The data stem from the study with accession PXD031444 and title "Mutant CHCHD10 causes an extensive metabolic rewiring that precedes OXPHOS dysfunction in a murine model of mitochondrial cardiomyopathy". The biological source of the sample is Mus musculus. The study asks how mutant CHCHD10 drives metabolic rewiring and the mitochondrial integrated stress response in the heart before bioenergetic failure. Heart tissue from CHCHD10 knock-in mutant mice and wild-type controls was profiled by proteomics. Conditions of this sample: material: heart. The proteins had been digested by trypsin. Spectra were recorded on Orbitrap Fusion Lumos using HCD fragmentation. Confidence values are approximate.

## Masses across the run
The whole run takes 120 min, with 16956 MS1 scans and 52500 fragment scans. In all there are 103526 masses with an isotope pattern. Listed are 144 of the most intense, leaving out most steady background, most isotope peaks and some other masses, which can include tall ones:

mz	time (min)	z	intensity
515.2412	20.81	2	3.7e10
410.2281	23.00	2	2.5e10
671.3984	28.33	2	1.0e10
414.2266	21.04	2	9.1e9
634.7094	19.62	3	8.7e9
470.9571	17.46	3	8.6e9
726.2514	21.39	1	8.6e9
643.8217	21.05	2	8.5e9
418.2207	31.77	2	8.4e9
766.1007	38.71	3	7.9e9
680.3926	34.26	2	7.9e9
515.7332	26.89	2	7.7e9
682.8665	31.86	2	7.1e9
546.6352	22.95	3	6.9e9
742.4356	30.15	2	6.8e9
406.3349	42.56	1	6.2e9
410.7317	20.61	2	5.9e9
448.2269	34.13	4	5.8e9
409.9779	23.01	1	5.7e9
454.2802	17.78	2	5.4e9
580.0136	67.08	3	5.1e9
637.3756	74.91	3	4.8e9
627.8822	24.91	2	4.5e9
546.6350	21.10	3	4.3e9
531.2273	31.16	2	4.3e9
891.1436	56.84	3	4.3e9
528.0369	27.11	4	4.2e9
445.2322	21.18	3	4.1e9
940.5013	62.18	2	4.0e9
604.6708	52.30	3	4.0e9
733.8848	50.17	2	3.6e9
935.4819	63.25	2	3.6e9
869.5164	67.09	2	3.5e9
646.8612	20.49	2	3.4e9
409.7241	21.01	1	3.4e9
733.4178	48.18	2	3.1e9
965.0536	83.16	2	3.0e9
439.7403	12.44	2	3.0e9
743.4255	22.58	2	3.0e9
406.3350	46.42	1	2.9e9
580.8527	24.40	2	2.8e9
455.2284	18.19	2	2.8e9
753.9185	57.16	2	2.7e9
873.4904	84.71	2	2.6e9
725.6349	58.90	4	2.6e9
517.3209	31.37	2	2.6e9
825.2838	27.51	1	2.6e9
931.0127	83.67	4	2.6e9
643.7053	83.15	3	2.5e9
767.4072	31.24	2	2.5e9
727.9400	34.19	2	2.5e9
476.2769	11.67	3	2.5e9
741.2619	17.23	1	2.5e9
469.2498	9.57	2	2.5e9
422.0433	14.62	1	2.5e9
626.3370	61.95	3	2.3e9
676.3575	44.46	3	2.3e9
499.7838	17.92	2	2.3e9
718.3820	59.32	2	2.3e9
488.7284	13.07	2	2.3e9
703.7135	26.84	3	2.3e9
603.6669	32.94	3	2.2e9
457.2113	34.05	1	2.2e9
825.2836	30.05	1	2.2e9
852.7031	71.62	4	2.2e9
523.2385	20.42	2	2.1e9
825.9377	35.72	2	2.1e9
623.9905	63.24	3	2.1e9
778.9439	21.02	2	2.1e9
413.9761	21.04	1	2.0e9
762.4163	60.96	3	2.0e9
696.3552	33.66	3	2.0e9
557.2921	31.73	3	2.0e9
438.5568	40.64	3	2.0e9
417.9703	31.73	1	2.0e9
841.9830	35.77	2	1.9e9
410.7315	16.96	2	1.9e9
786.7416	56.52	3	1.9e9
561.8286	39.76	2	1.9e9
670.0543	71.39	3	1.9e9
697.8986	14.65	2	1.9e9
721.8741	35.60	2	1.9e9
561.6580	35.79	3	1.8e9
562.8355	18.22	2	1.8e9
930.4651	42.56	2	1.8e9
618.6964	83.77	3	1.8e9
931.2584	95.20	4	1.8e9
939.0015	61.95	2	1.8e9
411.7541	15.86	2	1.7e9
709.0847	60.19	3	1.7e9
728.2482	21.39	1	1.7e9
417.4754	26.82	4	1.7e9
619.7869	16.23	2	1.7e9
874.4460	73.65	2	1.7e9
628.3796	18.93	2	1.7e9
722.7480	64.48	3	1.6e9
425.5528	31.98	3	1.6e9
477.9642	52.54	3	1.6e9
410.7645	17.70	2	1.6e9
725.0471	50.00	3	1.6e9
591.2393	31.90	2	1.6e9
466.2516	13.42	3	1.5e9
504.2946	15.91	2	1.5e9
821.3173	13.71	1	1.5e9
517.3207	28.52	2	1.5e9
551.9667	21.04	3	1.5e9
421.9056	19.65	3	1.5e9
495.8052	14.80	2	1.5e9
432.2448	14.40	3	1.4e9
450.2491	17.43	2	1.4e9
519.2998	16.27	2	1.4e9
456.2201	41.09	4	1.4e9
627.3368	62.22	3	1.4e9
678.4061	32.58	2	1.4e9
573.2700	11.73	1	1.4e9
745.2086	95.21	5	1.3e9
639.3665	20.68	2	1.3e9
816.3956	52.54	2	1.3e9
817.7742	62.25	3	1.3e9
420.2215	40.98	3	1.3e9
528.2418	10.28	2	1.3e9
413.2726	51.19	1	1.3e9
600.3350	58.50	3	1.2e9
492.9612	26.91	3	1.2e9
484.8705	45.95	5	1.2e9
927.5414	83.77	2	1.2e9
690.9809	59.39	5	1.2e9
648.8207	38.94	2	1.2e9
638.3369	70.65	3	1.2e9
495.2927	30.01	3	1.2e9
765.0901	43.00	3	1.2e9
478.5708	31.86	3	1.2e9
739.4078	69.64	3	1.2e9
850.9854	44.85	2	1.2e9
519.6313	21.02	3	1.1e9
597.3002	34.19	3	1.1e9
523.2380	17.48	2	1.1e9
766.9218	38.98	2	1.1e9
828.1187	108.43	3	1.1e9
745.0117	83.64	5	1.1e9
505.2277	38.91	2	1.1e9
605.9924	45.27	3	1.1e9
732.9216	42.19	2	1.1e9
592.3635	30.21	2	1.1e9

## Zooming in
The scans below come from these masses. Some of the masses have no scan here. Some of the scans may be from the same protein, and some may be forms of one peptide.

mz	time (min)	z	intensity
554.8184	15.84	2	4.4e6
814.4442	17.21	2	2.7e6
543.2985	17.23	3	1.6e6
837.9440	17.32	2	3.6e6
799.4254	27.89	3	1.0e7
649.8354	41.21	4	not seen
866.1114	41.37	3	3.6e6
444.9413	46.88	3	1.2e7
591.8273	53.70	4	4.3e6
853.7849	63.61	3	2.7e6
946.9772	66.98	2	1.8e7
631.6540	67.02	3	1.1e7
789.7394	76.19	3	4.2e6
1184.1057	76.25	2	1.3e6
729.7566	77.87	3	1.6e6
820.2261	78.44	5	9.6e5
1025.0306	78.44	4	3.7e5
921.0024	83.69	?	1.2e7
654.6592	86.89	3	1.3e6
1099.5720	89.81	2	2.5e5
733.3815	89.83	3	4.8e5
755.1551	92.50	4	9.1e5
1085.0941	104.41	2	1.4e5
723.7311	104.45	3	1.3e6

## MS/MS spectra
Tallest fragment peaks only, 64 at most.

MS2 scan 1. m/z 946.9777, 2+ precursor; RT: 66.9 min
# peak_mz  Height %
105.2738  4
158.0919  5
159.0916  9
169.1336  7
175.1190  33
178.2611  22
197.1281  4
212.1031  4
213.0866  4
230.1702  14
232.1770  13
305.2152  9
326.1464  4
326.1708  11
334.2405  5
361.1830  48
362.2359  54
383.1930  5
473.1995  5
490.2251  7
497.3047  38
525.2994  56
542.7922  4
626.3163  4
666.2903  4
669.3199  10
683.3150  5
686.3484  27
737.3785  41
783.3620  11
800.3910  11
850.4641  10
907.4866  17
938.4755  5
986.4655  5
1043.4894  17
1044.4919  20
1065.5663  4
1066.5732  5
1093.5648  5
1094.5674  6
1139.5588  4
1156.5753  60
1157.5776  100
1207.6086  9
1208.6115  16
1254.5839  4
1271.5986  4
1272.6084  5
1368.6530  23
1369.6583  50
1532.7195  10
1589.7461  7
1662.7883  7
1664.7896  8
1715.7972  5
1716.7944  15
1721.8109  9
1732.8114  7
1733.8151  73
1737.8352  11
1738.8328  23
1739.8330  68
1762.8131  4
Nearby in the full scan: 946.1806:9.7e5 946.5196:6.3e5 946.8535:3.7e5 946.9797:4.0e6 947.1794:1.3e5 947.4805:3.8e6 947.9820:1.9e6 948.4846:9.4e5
Fragment assignments: 175.12: y1, 361.18: y3, 490.23: y4, 686.35: y6, 800.39: y7, 986.47: y8, 1043.49: y9, 1156.58: y10, 1271.60: y11, 1368.65: y12, 362.24: b1, 525.30: b2, 737.38: b4, 850.46: b5, 907.49: b6, 1093.56: b7, 1207.61: b8, 158.09: y1-NH3, 473.20: y4-NH3, 669.32: y6-NH3, 783.36: y7-NH3, 1254.58: y11-NH3, 334.24: a1, 497.30: a2, 1065.57: a7, 169.13: PV-CO internal, 197.13: PV internal, 212.10: NP internal, 213.09: PD internal, 326.17: PDI internal, 383.19: PDIG internal, 683.32: PDIGWN internal, 159.09: immonium W, 305.22: whole tag, 1044.49: y9 M+1, 1066.57: a7 M+1, 1094.57: b7 M+1, 1272.61: y11 M+1
Best hit: (tmtpro)-GYPDIGWNPVEGER (99%)
Protein: Ryanodine receptor 2 (Ryr2, E9Q401)

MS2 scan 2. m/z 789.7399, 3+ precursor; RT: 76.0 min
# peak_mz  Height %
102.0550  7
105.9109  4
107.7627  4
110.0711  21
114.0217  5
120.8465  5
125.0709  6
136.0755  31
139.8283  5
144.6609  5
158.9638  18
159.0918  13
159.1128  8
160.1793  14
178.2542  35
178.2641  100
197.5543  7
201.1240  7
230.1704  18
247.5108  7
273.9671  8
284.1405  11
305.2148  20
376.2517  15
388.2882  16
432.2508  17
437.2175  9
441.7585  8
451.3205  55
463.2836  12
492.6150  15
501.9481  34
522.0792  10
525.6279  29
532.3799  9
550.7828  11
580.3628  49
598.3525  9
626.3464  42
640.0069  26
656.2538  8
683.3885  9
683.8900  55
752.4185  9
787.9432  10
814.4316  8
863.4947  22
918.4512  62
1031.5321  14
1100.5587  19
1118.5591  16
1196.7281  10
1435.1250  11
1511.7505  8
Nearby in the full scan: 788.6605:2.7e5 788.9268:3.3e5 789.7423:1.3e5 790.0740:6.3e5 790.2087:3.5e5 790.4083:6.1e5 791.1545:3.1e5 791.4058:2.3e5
Fragment assignments: 451.32: y1, 580.36: y2, 863.49: y4, 432.25: y4++, 376.25: b1, 463.28: b2, 626.35: b3, 918.45: b5, 1031.53: b6, 1118.56: b7, 1100.56: b7-H2O, 598.35: a3, 102.06: immonium E, 136.08: immonium Y, 159.09: immonium W, 305.21: whole tag
Best hit: (tmtpro)-ASYYEISVDDGPWEK(tmtpro) (99%)
Protein: NAD kinase 2, mitochondrial (Nadk2, Q8C5H8)

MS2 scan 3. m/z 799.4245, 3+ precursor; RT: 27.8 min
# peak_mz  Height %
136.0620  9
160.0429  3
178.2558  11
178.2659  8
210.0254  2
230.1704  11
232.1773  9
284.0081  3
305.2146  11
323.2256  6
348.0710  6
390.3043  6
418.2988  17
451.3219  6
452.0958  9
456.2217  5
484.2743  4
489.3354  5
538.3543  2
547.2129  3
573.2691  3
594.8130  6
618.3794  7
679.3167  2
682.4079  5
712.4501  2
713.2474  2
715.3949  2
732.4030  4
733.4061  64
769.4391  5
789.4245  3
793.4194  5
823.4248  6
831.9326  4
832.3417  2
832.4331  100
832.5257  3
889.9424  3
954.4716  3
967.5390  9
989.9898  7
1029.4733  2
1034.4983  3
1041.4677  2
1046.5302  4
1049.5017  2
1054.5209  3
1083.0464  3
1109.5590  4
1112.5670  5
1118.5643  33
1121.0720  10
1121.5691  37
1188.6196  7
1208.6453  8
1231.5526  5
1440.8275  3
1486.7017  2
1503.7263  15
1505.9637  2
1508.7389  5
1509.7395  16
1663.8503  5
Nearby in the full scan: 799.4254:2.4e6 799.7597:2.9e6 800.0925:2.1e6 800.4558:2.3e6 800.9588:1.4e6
Fragment assignments: 451.32: y1, 538.35: y2, 682.41: y4, 769.44: y5, 967.54: y7, 484.27: y7++, 1208.65: y10, 1663.85: y14, 832.43: y14++, 889.94: y15++, 954.47: y16++, 989.99: y17++, 418.30: b1, 489.34: b2, 618.38: b3, 733.41: b4, 1188.62: b8, 594.81: b8++, 823.42: y14-H2O++, 715.39: b4-H2O, 1509.74: b12-NH3, 390.30: a1, 793.42: precursor-H2O+++, 456.22: DPSR internal, 305.21: whole tag
Best hit: (tmtpro)-IAEDPSRDGPSPTSGSSK(tmtpro) (99%)
Protein: Ryanodine receptor 2 (Ryr2, E9Q401)

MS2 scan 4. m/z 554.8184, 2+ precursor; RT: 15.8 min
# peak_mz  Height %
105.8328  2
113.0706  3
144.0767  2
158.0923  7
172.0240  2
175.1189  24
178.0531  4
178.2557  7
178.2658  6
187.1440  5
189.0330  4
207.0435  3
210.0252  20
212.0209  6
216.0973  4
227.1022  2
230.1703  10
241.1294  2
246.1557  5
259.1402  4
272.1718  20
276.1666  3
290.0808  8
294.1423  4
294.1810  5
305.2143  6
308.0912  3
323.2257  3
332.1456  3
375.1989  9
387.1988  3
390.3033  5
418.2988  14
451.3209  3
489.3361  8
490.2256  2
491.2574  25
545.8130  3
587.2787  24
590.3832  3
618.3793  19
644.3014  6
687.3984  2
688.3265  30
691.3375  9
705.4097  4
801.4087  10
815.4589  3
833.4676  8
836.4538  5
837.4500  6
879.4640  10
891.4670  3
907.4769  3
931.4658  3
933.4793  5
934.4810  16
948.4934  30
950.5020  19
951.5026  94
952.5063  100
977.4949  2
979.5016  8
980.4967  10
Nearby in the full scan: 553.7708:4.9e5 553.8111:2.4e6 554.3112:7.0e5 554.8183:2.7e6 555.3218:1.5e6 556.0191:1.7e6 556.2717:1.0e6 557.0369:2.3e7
Fragment assignments: 175.12: y1, 276.17: y2, 491.26: y4, 691.34: y6, 418.30: b1, 489.34: b2, 618.38: b3, 705.41: b4, 833.47: b5, 158.09: y1-NH3, 259.14: y2-NH3, 387.20: y3-NH3, 687.40: b4-H2O, 815.46: b5-H2O, 390.30: a1, 590.38: a3, 545.81: precursor-H2O++, 305.21: whole tag
Best hit: (tmtpro)-LAESQTR (99%)
Protein: Biogenesis of lysosome-related organelles complex 1 subunit 3 (Bloc1s3, Q5U5M8)

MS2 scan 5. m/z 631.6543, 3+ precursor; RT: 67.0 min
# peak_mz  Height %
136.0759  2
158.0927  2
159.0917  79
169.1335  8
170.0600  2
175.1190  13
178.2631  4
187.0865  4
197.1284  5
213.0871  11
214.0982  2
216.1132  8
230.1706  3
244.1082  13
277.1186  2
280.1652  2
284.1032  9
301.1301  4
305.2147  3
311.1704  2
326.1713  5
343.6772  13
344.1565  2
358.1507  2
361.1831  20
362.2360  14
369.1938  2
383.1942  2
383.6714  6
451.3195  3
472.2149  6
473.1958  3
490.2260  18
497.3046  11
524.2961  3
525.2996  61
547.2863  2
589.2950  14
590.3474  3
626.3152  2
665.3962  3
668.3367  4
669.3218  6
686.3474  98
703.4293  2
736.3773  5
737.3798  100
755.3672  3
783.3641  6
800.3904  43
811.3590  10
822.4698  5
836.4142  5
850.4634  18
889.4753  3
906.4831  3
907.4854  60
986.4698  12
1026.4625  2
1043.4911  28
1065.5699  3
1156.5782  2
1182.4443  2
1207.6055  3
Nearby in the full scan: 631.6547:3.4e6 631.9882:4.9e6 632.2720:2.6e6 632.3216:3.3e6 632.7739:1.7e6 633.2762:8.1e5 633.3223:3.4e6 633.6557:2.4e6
The same neutral mass as scan 1, in a different charge state and at about the same time. Shared peaks include that scan's y1, y3, y4, y6, y7, y8, y9 and y10.
Fragment assignments: 175.12: y1, 361.18: y3, 490.23: y4, 589.30: y5, 686.35: y6, 343.68: y6++, 800.39: y7, 986.47: y8, 1043.49: y9, 1156.58: y10, 362.24: b1, 525.30: b2, 737.38: b4, 850.46: b5, 907.49: b6, 1207.61: b8, 158.09: y1-NH3, 344.16: y3-NH3, 472.21: y4-H2O, 473.20: y4-NH3, 668.34: y6-H2O, 669.32: y6-NH3, 783.36: y7-NH3, 1026.46: y9-NH3, 889.48: b6-H2O, 497.30: a2, 822.47: a5, 169.13: PV-CO internal, 197.13: PV internal, 213.09: PD internal, 216.11: GW-CO internal, 244.11: GW internal, 301.13: WN internal, 311.17: NPV internal, 326.17: PDI internal, 358.15: GWN internal, 383.19: PDIG internal, 136.08: immonium Y, 159.09: immonium W, 305.21: whole tag
Best hit: (tmtpro)-GYPDIGWNPVEGER (99%)
Protein: Ryanodine receptor 2 (Ryr2, E9Q401)

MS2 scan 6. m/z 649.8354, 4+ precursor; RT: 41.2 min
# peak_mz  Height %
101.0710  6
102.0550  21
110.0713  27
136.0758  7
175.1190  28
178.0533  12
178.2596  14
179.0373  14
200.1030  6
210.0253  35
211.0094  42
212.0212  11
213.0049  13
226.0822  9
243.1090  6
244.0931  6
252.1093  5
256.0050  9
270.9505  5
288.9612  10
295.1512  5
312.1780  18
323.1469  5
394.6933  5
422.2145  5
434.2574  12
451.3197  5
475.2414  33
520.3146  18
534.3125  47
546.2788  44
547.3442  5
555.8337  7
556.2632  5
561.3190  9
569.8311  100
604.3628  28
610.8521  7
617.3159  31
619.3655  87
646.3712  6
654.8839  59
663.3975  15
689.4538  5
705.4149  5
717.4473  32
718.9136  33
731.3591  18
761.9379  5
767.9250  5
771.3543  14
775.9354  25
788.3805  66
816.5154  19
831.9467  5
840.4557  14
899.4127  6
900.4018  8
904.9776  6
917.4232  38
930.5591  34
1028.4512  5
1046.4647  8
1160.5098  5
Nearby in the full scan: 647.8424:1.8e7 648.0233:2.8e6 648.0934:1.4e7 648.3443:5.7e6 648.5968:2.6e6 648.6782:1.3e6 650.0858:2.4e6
Fragment assignments: 175.12: y1, 312.18: y2, 475.24: y3, 546.28: y4, 617.32: y5, 731.36: y6, 788.38: y7, 394.69: y7++, 917.42: y8, 1046.46: y9, 1160.51: y10, 556.26: y15+++, 434.26: b1, 547.34: b2, 604.36: b3, 717.45: b4, 816.52: b5, 930.56: b6, 534.31: b7++, 569.83: b8++, 619.37: b9++, 654.88: b10++, 718.91: b11++, 775.94: b12++, 840.46: b13++, 904.98: b14++, 295.15: y2-NH3, 771.35: y7-NH3, 899.41: y8-H2O, 900.40: y8-NH3, 1028.45: y9-H2O, 561.32: b8-NH3++, 610.85: b9-NH3++, 646.37: b10-NH3++, 831.95: b13-NH3++, 689.45: a4, 200.10: AQ internal, 226.08: NE-H2O internal, 243.11: QN internal, 244.09: NE internal, 252.11: NH internal, 323.15: NHA internal, 422.21: VNHA internal, 101.07: immonium Q, 102.06: immonium E, 110.07: immonium H, 136.08: immonium Y
Best hit: (tmtpro)-ELGLVNHAVAQNEEGNAAYHR (99%)
Protein: Enoyl-CoA hydratase domain-containing protein 2, mitochondrial (Echdc2, Q3TLP5)

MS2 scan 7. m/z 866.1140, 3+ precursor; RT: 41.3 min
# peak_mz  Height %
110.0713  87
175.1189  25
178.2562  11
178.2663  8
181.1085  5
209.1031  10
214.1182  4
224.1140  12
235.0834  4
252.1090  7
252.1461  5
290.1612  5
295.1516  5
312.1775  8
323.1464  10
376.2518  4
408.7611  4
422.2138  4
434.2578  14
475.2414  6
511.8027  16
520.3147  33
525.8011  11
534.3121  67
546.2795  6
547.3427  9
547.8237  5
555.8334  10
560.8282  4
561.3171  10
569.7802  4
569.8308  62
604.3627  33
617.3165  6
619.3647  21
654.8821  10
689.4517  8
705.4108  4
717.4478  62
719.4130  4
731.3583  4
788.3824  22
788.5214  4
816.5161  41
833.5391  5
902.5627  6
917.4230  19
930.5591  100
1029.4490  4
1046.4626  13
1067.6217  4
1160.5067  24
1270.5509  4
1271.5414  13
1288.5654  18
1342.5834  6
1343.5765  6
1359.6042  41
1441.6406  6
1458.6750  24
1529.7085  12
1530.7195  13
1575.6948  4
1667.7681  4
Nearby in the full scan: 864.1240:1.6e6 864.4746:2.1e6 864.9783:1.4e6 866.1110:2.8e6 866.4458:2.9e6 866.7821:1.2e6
The same neutral mass as scan 6, in a different charge state and at about the same time. Recurring here: that scan's y3, y4, y5, y6, y7, y8, y9 and y10.
Fragment assignments: 175.12: y1, 312.18: y2, 475.24: y3, 546.28: y4, 617.32: y5, 731.36: y6, 788.38: y7, 917.42: y8, 1046.46: y9, 1160.51: y10, 1288.57: y11, 1359.60: y12, 1458.68: y13, 1529.71: y14, 434.26: b1, 547.34: b2, 604.36: b3, 717.45: b4, 816.52: b5, 930.56: b6, 1067.62: b7, 534.31: b7++, 569.83: b8++, 619.36: b9++, 654.88: b10++, 295.15: y2-NH3, 1270.55: y11-H2O, 1271.54: y11-NH3, 1342.58: y12-NH3, 1441.64: y13-NH3, 525.80: b7-NH3++, 560.83: b8-H2O++, 561.32: b8-NH3++, 689.45: a4, 788.52: a5, 902.56: a6, 181.11: HA-CO internal, 209.10: HA internal, 214.12: VN internal, 224.11: NH-CO internal, 252.11: NH internal, 323.15: NHA internal, 422.21: VNHA internal, 110.07: immonium H, 1343.58: y12-NH3 M+1, 1530.72: y14 M+1
Best hit: (tmtpro)-ELGLVNHAVAQNEEGNAAYHR (99%)
Protein: Enoyl-CoA hydratase domain-containing protein 2, mitochondrial (Echdc2, Q3TLP5)

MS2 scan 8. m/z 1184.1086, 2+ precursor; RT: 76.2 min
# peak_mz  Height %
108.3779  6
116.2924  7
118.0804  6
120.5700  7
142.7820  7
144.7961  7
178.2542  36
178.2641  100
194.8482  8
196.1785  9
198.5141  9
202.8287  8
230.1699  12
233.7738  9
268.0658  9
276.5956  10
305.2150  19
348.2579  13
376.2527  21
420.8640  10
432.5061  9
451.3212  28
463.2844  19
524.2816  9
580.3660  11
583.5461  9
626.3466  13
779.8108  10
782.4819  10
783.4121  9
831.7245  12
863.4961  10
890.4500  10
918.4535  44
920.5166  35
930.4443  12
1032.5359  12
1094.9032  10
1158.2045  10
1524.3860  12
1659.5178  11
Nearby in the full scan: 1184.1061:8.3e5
The same neutral mass as scan 2, in a different charge state and at about the same time. The peaks in common include scan 2's b1, b2, b3, b5, y1, y2 and y4.
Fragment assignments: 451.32: y1, 580.37: y2, 863.50: y4, 920.52: y5, 376.25: b1, 463.28: b2, 626.35: b3, 918.45: b5, 348.26: a1, 305.22: whole tag
Best hit: (tmtpro)-ASYYEISVDDGPWEK(tmtpro) (99%)
Protein: NAD kinase 2, mitochondrial (Nadk2, Q8C5H8)

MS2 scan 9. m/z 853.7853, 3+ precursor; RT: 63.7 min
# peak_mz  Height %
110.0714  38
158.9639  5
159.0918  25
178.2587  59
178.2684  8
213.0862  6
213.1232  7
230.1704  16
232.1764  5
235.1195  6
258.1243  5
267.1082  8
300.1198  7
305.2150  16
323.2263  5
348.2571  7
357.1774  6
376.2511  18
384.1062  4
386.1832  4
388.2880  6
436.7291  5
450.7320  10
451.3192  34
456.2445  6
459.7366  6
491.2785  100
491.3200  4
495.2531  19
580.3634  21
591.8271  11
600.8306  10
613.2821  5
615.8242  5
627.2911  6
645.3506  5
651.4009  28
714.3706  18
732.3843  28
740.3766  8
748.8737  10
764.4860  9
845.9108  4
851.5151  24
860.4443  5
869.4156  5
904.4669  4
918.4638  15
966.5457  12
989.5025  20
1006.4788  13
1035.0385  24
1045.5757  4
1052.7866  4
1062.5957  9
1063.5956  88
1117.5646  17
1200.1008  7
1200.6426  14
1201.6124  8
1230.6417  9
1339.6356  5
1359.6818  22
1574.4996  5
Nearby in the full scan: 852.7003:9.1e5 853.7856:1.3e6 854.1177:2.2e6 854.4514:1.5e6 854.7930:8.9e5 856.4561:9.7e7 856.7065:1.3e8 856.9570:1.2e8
Fragment assignments: 451.32: y1, 580.36: y2, 651.40: y3, 764.49: y4, 851.52: y5, 966.55: y6, 1063.60: y7, 1200.64: y8, 600.83: y8++, 1035.04: y16++, 376.25: b1, 491.28: b2, 645.35: b4, 732.38: b5, 918.46: b6, 989.50: b7, 1117.56: b8, 1230.64: b9, 1359.68: b10, 748.87: b11++, 1045.58: y7-H2O, 591.83: y8-H2O++, 714.37: b5-H2O, 845.91: b13-H2O++, 348.26: a1, 213.09: DP internal, 235.12: HP internal, 258.12: WA internal, 267.11: EH internal, 300.12: PDS internal, 386.18: WAQ internal, 613.28: PDSLAE internal, 627.29: PGSWAQ internal, 110.07: immonium H, 159.09: immonium W, 305.22: whole tag
Best hit: (tmtpro)-ADPGSWAQLEHPDSLAEK(tmtpro) (99%)
Protein: Integrin beta-1-binding protein 2 (Itgb1bp2, Q9R000)

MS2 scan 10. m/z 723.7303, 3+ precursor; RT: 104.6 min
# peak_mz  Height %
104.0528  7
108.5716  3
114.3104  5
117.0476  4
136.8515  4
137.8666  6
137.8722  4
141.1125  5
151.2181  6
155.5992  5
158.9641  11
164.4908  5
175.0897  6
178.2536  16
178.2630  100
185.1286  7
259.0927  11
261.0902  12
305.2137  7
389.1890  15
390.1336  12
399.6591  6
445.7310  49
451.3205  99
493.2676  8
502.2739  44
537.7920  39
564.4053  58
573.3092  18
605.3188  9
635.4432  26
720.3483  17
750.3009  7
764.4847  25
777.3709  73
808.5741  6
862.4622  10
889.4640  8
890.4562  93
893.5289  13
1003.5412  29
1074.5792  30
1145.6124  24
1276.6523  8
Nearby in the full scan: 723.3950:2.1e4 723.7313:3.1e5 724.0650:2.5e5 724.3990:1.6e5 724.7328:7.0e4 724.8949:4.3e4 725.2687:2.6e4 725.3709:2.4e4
Fragment assignments: 451.32: y1, 564.41: y2, 635.44: y3, 764.48: y4, 893.53: y5, 605.32: b4, 720.35: b5, 777.37: b6, 890.46: b7, 1003.54: b8, 1074.58: b9, 1145.61: b10, 1276.65: b11, 862.46: a7, 185.13: LA internal, 259.09: EE internal, 261.09: ME internal, 390.13: MEE internal, 104.05: immonium M, 305.21: whole tag
Best hit: (tmtpro)-GEGGN(deam)GLLAAMEEAIK(tmtpro) (98%)
Protein: Ryanodine receptor 2 (Ryr2, E9Q401)

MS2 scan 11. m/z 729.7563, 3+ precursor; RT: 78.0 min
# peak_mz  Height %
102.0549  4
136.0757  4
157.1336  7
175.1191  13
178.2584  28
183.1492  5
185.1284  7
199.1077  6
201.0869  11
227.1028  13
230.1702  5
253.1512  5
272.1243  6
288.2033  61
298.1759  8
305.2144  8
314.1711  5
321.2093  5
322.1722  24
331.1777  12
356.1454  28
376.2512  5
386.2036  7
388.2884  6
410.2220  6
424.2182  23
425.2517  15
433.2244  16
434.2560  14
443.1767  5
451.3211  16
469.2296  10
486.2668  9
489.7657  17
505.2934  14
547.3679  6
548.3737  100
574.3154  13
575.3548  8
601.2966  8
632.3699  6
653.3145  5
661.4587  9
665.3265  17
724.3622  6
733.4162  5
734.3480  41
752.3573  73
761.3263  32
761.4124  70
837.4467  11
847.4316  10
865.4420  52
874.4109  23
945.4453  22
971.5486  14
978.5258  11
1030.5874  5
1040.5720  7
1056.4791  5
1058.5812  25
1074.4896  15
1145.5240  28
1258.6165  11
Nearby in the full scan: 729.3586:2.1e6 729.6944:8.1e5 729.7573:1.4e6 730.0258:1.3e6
Fragment assignments: 451.32: y1, 548.37: y2, 661.46: y3, 376.25: b1, 632.37: b5, 761.41: b6, 971.55: b8, 1058.58: b9, 1040.57: b9-H2O, 733.42: a6, 1030.59: a9, 298.18: PLS internal, 356.15: PEE internal, 443.18: SPEE internal, 469.23: PEEL internal, 653.31: PLSPEE internal, 102.05: immonium E, 305.21: whole tag
Best hit: (tmtpro)-AAGAGEPLSPEELLPK(tmtpro) (99%)
Protein: Mitochondrial import receptor subunit TOM22 homolog (Tomm22, Q9CPQ3)

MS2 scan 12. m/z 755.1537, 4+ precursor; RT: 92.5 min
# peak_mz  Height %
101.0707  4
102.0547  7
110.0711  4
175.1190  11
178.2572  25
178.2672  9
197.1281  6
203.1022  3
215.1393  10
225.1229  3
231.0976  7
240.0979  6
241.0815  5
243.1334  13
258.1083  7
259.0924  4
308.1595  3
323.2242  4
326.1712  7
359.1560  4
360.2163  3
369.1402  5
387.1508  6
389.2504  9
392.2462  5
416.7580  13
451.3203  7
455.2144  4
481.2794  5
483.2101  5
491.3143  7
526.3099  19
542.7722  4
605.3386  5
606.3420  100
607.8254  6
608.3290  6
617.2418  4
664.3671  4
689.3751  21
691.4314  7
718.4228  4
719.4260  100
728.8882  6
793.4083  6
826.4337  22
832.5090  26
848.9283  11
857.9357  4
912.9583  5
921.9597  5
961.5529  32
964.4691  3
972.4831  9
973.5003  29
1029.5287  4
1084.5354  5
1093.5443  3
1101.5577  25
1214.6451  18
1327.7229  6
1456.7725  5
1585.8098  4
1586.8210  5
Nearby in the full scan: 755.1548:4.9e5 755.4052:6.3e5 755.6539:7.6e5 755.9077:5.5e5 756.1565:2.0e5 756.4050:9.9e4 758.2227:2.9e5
Fragment assignments: 175.12: y1, 389.25: y3, 526.31: y4, 689.38: y5, 826.43: y6, 973.50: y7, 1101.56: y8, 1214.65: y9, 607.83: y9++, 1327.72: y10, 664.37: y10++, 1456.77: y11, 728.89: y11++, 1585.81: y12, 793.41: y12++, 921.96: y14++, 972.48: y15++, 1093.54: y17++, 392.25: b1, 491.31: b2, 606.34: b3, 719.43: b4, 832.51: b5, 961.55: b6, 1084.54: y8-NH3, 542.77: y8-NH3++, 848.93: y13-NH3++, 912.96: y14-H2O++, 691.43: a4, 197.13: LT-H2O internal, 203.10: TE-CO internal, 215.14: LT internal, 225.12: LE-H2O internal, 231.10: TE internal, 240.10: EQ-H2O internal, 241.08: EE-H2O internal, 243.13: LE internal, 258.11: EQ internal, 259.09: EE internal, 359.16: TEQ internal, 369.14: EQE-H2O internal, 387.15: EQE internal, 101.07: immonium Q, 102.05: immonium E, 110.07: immonium H, 608.33: y9++ M+1, 1586.82: y12 M+1
Best hit: (tmtpro)-SVDILELTEQEELLQFHYHTLR (99%)
Protein: Ryanodine receptor 2 (Ryr2, E9Q401)

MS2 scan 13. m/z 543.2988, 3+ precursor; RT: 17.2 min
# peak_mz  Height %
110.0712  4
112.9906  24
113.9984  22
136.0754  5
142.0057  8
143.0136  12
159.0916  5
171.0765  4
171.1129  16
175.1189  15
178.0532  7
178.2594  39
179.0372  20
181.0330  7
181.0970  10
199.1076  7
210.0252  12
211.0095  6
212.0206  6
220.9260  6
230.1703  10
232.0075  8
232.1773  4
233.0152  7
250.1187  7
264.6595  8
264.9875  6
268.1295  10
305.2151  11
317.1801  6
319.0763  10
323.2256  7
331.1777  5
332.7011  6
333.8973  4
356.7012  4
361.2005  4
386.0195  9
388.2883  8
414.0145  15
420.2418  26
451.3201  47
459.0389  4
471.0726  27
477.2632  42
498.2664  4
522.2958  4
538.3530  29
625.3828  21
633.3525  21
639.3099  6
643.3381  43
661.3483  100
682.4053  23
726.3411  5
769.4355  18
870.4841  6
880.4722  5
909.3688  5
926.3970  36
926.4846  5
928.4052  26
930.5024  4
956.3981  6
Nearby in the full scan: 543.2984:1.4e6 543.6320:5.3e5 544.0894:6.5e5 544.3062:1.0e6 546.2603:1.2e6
Against scan 3, the neutral mass is about 768.38 Da lighter. Shared peaks include scan 3's y1, y2, y4 and y5. Moved by the same mass: scan 3's b8 to 420.24 (b1 here).
Fragment assignments: 451.32: y1, 538.35: y2, 625.38: y3, 682.41: y4, 769.44: y5, 870.48: y6, 420.24: b1, 477.26: b2, 661.35: b4, 332.70: y4-H2O++, 643.34: b4-H2O, 633.35: a4, 171.11: PT-CO internal, 181.10: PT-H2O internal, 199.11: PT internal, 305.22: whole tag
Best hit: (tmtpro)-DGPSPTSGSSK(tmtpro) (99%)
Protein: Ryanodine receptor 2 (Ryr2, E9Q401)

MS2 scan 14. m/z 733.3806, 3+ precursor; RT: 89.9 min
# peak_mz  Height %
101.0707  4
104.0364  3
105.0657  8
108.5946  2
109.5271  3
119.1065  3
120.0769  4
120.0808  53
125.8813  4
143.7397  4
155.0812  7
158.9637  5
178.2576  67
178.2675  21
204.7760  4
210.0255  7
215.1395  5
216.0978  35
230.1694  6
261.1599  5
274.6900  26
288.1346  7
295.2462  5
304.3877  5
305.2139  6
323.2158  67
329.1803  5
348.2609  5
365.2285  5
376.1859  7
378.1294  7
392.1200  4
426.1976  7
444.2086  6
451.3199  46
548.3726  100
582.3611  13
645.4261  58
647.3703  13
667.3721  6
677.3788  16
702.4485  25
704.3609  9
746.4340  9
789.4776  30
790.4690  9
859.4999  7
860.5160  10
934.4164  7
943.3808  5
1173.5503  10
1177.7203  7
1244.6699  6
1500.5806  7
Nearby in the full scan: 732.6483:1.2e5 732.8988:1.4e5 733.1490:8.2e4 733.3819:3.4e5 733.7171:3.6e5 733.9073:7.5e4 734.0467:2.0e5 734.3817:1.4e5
Fragment assignments: 451.32: y1, 548.37: y2, 274.69: y2++, 645.43: y3, 323.22: y3++, 702.45: y4, 789.48: y5, 860.52: y6, 216.10: b2, 329.18: b3, 444.21: b4, 704.36: b6, 934.42: b8, 426.20: b4-H2O, 1173.55: b11-H2O, 155.08: GP internal, 261.16: LF internal, 376.19: DLF internal, 378.13: FDD internal, 101.07: immonium Q, 120.08: immonium F, 305.21: whole tag
Best hit: SQLDLFDDVGTFASGPPK(tmtpro) (99%)
Protein: ADP-ribosylation factor GTPase-activating protein 2 (Arfgap2, Q99K28)

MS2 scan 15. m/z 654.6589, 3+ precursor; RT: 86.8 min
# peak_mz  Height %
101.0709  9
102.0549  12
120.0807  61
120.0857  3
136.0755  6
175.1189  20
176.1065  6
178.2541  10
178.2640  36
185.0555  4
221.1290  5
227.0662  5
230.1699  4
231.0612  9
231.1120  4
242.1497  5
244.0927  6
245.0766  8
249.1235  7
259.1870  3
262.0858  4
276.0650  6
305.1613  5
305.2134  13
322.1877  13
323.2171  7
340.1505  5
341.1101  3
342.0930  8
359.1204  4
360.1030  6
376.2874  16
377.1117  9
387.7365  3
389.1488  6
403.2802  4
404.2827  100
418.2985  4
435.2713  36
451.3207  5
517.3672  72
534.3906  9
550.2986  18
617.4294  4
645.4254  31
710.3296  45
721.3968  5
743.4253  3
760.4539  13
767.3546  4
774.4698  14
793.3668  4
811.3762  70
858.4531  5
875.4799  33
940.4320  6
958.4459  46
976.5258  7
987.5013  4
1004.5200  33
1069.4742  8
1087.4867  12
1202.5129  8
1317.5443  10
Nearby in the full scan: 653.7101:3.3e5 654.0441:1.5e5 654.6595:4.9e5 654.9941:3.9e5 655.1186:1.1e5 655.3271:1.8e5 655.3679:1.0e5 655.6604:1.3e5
Fragment assignments: 175.12: y1, 322.19: y2, 435.27: y3, 550.30: y4, 710.33: y5, 811.38: y6, 958.45: y7, 1087.49: y8, 1202.51: y9, 1317.54: y10, 404.28: b1, 517.37: b2, 645.43: b3, 760.45: b4, 875.48: b5, 1004.52: b6, 305.16: y2-NH3, 793.37: y6-H2O, 940.43: y7-H2O, 1069.47: y8-H2O, 743.43: b4-NH3, 858.45: b5-NH3, 987.50: b6-NH3, 376.29: a1, 617.43: a3, 976.53: a6, 221.13: FT-CO internal, 227.07: DE-H2O internal, 231.06: DD internal, 231.11: FT-H2O internal, 242.15: LQ internal, 244.09: QD internal, 245.08: DE internal, 249.12: FT internal, 262.09: TC(cam) internal, 276.07: C(cam)D internal, 342.09: DDE-H2O internal, 359.12: QDD internal, 360.10: DDE internal, 377.11: TC(cam)D internal, 389.15: C(cam)DL internal, 101.07: immonium Q, 102.05: immonium E, 120.08: immonium F, 305.21: whole tag
Best hit: (tmtpro)-VLQDDEFTC(cam)DLFR (99%)
Protein: Ryanodine receptor 2 (Ryr2, E9Q401)

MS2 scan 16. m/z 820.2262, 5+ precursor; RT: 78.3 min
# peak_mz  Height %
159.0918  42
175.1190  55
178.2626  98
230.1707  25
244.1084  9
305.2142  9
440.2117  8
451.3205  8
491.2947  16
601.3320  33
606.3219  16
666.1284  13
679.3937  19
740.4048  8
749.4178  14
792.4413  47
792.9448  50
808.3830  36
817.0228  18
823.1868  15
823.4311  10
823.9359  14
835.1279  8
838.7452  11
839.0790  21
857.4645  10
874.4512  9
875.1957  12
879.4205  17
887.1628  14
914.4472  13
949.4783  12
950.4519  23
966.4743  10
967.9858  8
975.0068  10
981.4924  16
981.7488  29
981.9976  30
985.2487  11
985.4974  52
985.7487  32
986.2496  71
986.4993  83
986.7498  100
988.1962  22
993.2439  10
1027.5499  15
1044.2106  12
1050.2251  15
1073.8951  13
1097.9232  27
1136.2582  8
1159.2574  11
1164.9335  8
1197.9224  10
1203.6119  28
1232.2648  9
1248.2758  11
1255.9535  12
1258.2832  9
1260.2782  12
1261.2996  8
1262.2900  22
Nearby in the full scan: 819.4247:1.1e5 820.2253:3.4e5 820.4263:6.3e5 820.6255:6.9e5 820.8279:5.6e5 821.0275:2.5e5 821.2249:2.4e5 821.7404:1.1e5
Fragment assignments: 175.12: y1, 601.33: y5, 679.39: y12++, 792.44: y14++, 491.29: b1, 606.32: b2, 808.38: b4, 879.42: b5, 950.45: b6, 838.75: b16+++, 740.40: y6-NH3, 1027.55: y9-NH3, 159.09: immonium W, 305.21: whole tag, 792.94: y14++ M+1, 839.08: b16+++ M+1
Best hit: (tmtpro)-WDSDAAWGMDRVEEK(tmtpro)EPEVTISSIRPISER (90%)
Protein: ADP-ribosylation factor GTPase-activating protein 2 (Arfgap2, Q99K28)

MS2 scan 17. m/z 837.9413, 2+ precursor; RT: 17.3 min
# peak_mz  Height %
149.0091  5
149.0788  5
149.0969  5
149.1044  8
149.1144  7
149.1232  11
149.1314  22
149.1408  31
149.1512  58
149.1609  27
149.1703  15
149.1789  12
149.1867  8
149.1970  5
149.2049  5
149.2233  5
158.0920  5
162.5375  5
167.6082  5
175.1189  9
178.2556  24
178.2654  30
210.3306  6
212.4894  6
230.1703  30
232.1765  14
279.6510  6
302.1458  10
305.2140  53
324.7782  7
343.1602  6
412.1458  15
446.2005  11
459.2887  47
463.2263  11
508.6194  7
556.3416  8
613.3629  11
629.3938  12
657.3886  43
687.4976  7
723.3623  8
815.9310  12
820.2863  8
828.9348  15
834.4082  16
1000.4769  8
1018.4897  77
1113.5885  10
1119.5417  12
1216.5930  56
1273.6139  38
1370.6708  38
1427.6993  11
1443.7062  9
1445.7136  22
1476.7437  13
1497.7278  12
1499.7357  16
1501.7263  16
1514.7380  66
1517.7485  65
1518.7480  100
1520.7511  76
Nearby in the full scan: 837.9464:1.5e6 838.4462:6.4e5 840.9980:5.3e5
Fragment assignments: 175.12: y1, 463.23: y5, 834.41: y9, 1018.49: y11, 1119.54: y12, 1216.59: y13, 1273.61: y14, 459.29: b2, 556.34: b3, 657.39: b4, 1113.59: b9, 158.09: y1-NH3, 302.15: y3-NH3, 446.20: y5-NH3, 1000.48: y11-H2O, 629.39: a4, 828.93: precursor-H2O++, 343.16: TPSG internal, 305.21: whole tag
Best hit: (tmtpro)-PGPTPSGTNVGSSGR (99%)
Protein: Protein transport protein Sec61 subunit beta (Sec61b, Q9CQS8)

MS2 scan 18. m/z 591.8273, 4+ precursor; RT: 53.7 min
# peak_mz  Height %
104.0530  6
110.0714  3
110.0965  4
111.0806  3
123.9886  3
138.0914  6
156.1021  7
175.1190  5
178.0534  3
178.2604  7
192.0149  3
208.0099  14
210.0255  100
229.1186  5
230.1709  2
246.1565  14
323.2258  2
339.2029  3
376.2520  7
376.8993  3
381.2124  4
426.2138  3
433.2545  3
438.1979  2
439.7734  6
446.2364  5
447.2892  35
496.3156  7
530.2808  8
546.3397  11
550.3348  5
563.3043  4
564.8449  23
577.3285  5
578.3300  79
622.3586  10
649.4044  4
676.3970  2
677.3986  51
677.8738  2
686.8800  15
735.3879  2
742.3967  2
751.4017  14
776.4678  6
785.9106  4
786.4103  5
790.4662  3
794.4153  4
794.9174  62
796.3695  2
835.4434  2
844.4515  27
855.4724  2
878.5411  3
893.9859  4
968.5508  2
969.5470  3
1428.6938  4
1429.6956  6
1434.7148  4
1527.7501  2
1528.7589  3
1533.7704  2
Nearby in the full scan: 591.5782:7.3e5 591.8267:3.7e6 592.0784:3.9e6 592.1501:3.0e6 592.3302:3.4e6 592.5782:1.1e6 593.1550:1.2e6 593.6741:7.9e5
Fragment assignments: 175.12: y1, 246.16: y2, 446.24: y4, 878.54: y5, 439.77: y5++, 496.32: y6++, 564.84: y7++, 376.90: y7+++, 622.36: y8++, 686.88: y9++, 751.40: y10++, 794.92: y11++, 530.28: y11+++, 844.45: y12++, 563.30: y12+++, 893.99: y13++, 376.25: b1, 447.29: b2, 578.33: b3, 677.40: b4, 776.47: b5, 677.87: y9-H2O++, 742.40: y10-H2O++, 785.91: y11-H2O++, 786.41: y11-NH3++, 835.44: y12-H2O++, 550.33: a3, 649.40: a4, 104.05: immonium M, 110.07: immonium H
Best hit: (tmtpro)-AAMVVSEEDHLK(tmtpro)AEAR (99%)
Protein: Ryanodine receptor 2 (Ryr2, E9Q401)

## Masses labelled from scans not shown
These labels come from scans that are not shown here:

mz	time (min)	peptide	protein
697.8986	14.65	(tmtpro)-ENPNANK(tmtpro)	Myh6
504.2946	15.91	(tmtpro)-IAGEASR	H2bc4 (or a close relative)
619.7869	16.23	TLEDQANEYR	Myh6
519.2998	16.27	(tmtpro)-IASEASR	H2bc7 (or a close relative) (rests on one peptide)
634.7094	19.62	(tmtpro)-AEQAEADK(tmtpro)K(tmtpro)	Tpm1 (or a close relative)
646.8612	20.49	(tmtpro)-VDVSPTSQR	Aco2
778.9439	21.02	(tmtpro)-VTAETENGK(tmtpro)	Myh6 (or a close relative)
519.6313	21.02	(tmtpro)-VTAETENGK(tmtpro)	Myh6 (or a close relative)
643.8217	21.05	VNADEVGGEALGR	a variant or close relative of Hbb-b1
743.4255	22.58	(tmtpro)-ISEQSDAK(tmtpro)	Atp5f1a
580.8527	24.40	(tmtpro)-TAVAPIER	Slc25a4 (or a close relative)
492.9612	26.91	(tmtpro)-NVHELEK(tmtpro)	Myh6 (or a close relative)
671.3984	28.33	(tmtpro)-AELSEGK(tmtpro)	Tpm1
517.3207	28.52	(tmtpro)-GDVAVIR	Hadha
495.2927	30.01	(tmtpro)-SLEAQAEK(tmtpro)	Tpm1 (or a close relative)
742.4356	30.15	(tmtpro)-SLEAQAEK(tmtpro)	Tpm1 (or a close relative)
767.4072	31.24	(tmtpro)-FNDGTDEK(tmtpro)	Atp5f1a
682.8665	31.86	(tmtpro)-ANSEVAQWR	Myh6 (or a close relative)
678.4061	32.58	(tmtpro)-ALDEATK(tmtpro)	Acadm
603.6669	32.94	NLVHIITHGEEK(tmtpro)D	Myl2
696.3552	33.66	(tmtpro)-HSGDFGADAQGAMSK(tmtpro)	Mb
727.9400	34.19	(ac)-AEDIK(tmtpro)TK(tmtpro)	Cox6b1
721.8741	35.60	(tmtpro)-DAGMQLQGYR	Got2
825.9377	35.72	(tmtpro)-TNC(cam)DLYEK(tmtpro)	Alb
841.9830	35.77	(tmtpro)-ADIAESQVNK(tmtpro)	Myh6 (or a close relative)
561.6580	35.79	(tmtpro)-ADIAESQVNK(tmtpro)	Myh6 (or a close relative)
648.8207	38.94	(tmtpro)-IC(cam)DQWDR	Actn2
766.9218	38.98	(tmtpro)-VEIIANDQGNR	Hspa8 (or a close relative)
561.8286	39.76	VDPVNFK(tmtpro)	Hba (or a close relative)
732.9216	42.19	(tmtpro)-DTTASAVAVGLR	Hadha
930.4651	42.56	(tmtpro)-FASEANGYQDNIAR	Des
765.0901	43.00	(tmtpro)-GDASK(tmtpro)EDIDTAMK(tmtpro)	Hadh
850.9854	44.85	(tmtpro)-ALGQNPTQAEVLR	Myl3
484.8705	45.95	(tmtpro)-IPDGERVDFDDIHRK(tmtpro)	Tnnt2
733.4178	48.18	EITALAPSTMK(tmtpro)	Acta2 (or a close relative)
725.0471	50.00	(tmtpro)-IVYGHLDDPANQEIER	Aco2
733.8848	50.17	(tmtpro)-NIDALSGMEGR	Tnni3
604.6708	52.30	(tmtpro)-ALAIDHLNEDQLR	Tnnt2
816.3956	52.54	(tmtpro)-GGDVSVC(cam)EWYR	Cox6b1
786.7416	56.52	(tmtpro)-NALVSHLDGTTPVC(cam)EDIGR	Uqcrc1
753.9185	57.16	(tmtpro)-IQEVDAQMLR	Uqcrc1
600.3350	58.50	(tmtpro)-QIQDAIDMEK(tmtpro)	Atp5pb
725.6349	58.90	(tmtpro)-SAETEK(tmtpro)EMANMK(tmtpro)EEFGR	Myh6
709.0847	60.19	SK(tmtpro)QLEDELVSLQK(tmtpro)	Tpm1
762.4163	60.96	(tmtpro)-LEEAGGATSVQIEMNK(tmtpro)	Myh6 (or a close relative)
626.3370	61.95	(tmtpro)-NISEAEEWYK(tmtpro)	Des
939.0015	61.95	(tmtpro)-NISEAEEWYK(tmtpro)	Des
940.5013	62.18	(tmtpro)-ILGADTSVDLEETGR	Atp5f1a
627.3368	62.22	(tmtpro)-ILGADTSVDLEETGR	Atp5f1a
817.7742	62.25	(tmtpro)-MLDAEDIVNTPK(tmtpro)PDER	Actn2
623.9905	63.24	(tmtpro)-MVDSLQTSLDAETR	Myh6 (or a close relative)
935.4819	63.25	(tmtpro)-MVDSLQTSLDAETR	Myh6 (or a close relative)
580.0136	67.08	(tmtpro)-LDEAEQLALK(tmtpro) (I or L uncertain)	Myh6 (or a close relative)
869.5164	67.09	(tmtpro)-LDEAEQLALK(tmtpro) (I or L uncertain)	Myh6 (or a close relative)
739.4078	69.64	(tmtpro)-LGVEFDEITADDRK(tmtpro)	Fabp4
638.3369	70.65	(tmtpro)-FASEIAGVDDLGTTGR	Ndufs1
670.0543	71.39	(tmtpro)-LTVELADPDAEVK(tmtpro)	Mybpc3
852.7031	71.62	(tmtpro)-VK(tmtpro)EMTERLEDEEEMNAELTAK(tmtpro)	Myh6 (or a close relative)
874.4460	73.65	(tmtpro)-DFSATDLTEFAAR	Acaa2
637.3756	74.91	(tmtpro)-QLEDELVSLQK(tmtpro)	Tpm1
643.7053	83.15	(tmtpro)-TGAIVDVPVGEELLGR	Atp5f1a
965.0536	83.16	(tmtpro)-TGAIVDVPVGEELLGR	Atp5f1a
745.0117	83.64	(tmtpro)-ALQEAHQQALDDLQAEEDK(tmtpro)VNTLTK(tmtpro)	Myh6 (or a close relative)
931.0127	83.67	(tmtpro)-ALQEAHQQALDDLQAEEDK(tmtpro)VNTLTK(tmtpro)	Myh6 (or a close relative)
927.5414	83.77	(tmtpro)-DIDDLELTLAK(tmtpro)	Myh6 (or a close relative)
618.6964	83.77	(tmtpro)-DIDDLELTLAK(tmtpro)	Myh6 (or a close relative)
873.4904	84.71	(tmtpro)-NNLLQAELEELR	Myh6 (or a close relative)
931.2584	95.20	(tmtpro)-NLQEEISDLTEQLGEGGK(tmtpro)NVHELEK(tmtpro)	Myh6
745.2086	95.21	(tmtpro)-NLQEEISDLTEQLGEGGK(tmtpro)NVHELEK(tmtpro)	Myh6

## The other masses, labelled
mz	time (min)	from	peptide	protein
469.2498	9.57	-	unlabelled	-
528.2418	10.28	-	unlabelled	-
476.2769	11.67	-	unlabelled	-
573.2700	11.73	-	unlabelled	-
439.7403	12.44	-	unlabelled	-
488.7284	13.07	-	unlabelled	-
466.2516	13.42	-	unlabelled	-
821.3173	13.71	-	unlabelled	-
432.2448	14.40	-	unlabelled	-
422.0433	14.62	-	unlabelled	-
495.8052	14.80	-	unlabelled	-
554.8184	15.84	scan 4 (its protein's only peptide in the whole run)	(tmtpro)-LAESQTR	Bloc1s3 (rests on one peptide)
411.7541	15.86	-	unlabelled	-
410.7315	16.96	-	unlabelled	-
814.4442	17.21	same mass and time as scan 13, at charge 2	(tmtpro)-DGPSPTSGSSK(tmtpro)	Ryr2
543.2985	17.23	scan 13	(tmtpro)-DGPSPTSGSSK(tmtpro)	Ryr2
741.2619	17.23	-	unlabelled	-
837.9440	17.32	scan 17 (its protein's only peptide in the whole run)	(tmtpro)-PGPTPSGTNVGSSGR	Sec61b (rests on one peptide)
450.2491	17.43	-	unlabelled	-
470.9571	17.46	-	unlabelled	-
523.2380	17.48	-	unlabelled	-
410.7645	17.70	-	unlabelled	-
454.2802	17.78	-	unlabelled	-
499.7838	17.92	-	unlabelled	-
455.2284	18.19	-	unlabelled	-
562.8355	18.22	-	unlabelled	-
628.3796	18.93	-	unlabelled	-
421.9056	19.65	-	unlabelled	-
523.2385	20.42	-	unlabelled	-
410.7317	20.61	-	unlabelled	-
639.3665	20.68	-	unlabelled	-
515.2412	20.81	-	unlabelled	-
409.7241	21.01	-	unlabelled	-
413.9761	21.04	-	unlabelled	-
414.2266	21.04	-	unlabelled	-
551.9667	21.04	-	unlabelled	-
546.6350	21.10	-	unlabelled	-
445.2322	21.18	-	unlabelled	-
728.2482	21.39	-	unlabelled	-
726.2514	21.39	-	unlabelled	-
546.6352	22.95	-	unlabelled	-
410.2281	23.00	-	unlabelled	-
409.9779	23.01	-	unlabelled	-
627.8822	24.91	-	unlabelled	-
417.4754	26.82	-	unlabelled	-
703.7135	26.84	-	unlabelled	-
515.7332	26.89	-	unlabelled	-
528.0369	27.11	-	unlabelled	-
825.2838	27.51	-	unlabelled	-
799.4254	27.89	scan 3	(tmtpro)-IAEDPSRDGPSPTSGSSK(tmtpro)	Ryr2
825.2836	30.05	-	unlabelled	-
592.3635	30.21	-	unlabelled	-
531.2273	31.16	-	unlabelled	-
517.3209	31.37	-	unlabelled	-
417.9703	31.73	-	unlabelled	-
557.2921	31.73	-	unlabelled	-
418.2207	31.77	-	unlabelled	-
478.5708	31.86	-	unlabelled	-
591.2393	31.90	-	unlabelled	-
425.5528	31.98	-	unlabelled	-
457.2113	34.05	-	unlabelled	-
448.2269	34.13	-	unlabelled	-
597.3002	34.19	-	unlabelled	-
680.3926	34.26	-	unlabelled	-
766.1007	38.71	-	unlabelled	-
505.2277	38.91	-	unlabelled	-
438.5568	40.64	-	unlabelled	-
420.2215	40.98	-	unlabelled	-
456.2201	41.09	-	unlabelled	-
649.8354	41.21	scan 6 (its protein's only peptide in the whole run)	(tmtpro)-ELGLVNHAVAQNEEGNAAYHR	Echdc2 (rests on one peptide)
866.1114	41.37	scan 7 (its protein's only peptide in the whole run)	(tmtpro)-ELGLVNHAVAQNEEGNAAYHR	Echdc2 (rests on one peptide)
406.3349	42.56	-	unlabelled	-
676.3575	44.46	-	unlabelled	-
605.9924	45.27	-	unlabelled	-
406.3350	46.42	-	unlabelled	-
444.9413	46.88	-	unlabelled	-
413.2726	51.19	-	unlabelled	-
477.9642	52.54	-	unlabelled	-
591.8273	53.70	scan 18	(tmtpro)-AAMVVSEEDHLK(tmtpro)AEAR	Ryr2
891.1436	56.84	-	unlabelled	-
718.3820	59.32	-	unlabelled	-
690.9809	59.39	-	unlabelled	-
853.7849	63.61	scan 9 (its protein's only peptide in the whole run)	(tmtpro)-ADPGSWAQLEHPDSLAEK(tmtpro)	Itgb1bp2 (rests on one peptide)
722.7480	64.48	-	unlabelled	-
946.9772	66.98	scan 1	(tmtpro)-GYPDIGWNPVEGER	Ryr2
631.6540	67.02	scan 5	(tmtpro)-GYPDIGWNPVEGER	Ryr2
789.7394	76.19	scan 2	(tmtpro)-ASYYEISVDDGPWEK(tmtpro)	Nadk2
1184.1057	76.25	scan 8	(tmtpro)-ASYYEISVDDGPWEK(tmtpro)	Nadk2
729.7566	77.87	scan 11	(tmtpro)-AAGAGEPLSPEELLPK(tmtpro)	Tomm22
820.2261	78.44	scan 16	(tmtpro)-WDSDAAWGMDRVEEK(tmtpro)EPEVTISSIRPISER	Arfgap2
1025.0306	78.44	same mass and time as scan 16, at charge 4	(tmtpro)-WDSDAAWGMDRVEEK(tmtpro)EPEVTISSIRPISER	Arfgap2
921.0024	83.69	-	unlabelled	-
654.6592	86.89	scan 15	(tmtpro)-VLQDDEFTC(cam)DLFR	Ryr2
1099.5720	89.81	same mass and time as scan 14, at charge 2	SQLDLFDDVGTFASGPPK(tmtpro)	Arfgap2
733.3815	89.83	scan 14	SQLDLFDDVGTFASGPPK(tmtpro)	Arfgap2
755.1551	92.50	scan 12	(tmtpro)-SVDILELTEQEELLQFHYHTLR	Ryr2
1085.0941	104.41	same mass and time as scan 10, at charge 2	(tmtpro)-GEGGN(deam)GLLAAMEEAIK(tmtpro)	Ryr2
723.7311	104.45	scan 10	(tmtpro)-GEGGN(deam)GLLAAMEEAIK(tmtpro)	Ryr2
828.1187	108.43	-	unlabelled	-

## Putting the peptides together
- Scans 1, 3, 5, 10, 12, 13, 15 and 18: 7 peptides of Ryanodine receptor 2 (Ryr2, E9Q401). These scans cover residues 1639-1660, 2283-2296, 2336-2369, 3329-3344 and 3828-3840 of its 4966 residues.
- Scans 14 and 16: 2 peptides of ADP-ribosylation factor GTPase-activating protein 2 (Arfgap2, Q99K28). These scans cover residues 339-356 and 372-401 of its 520 residues.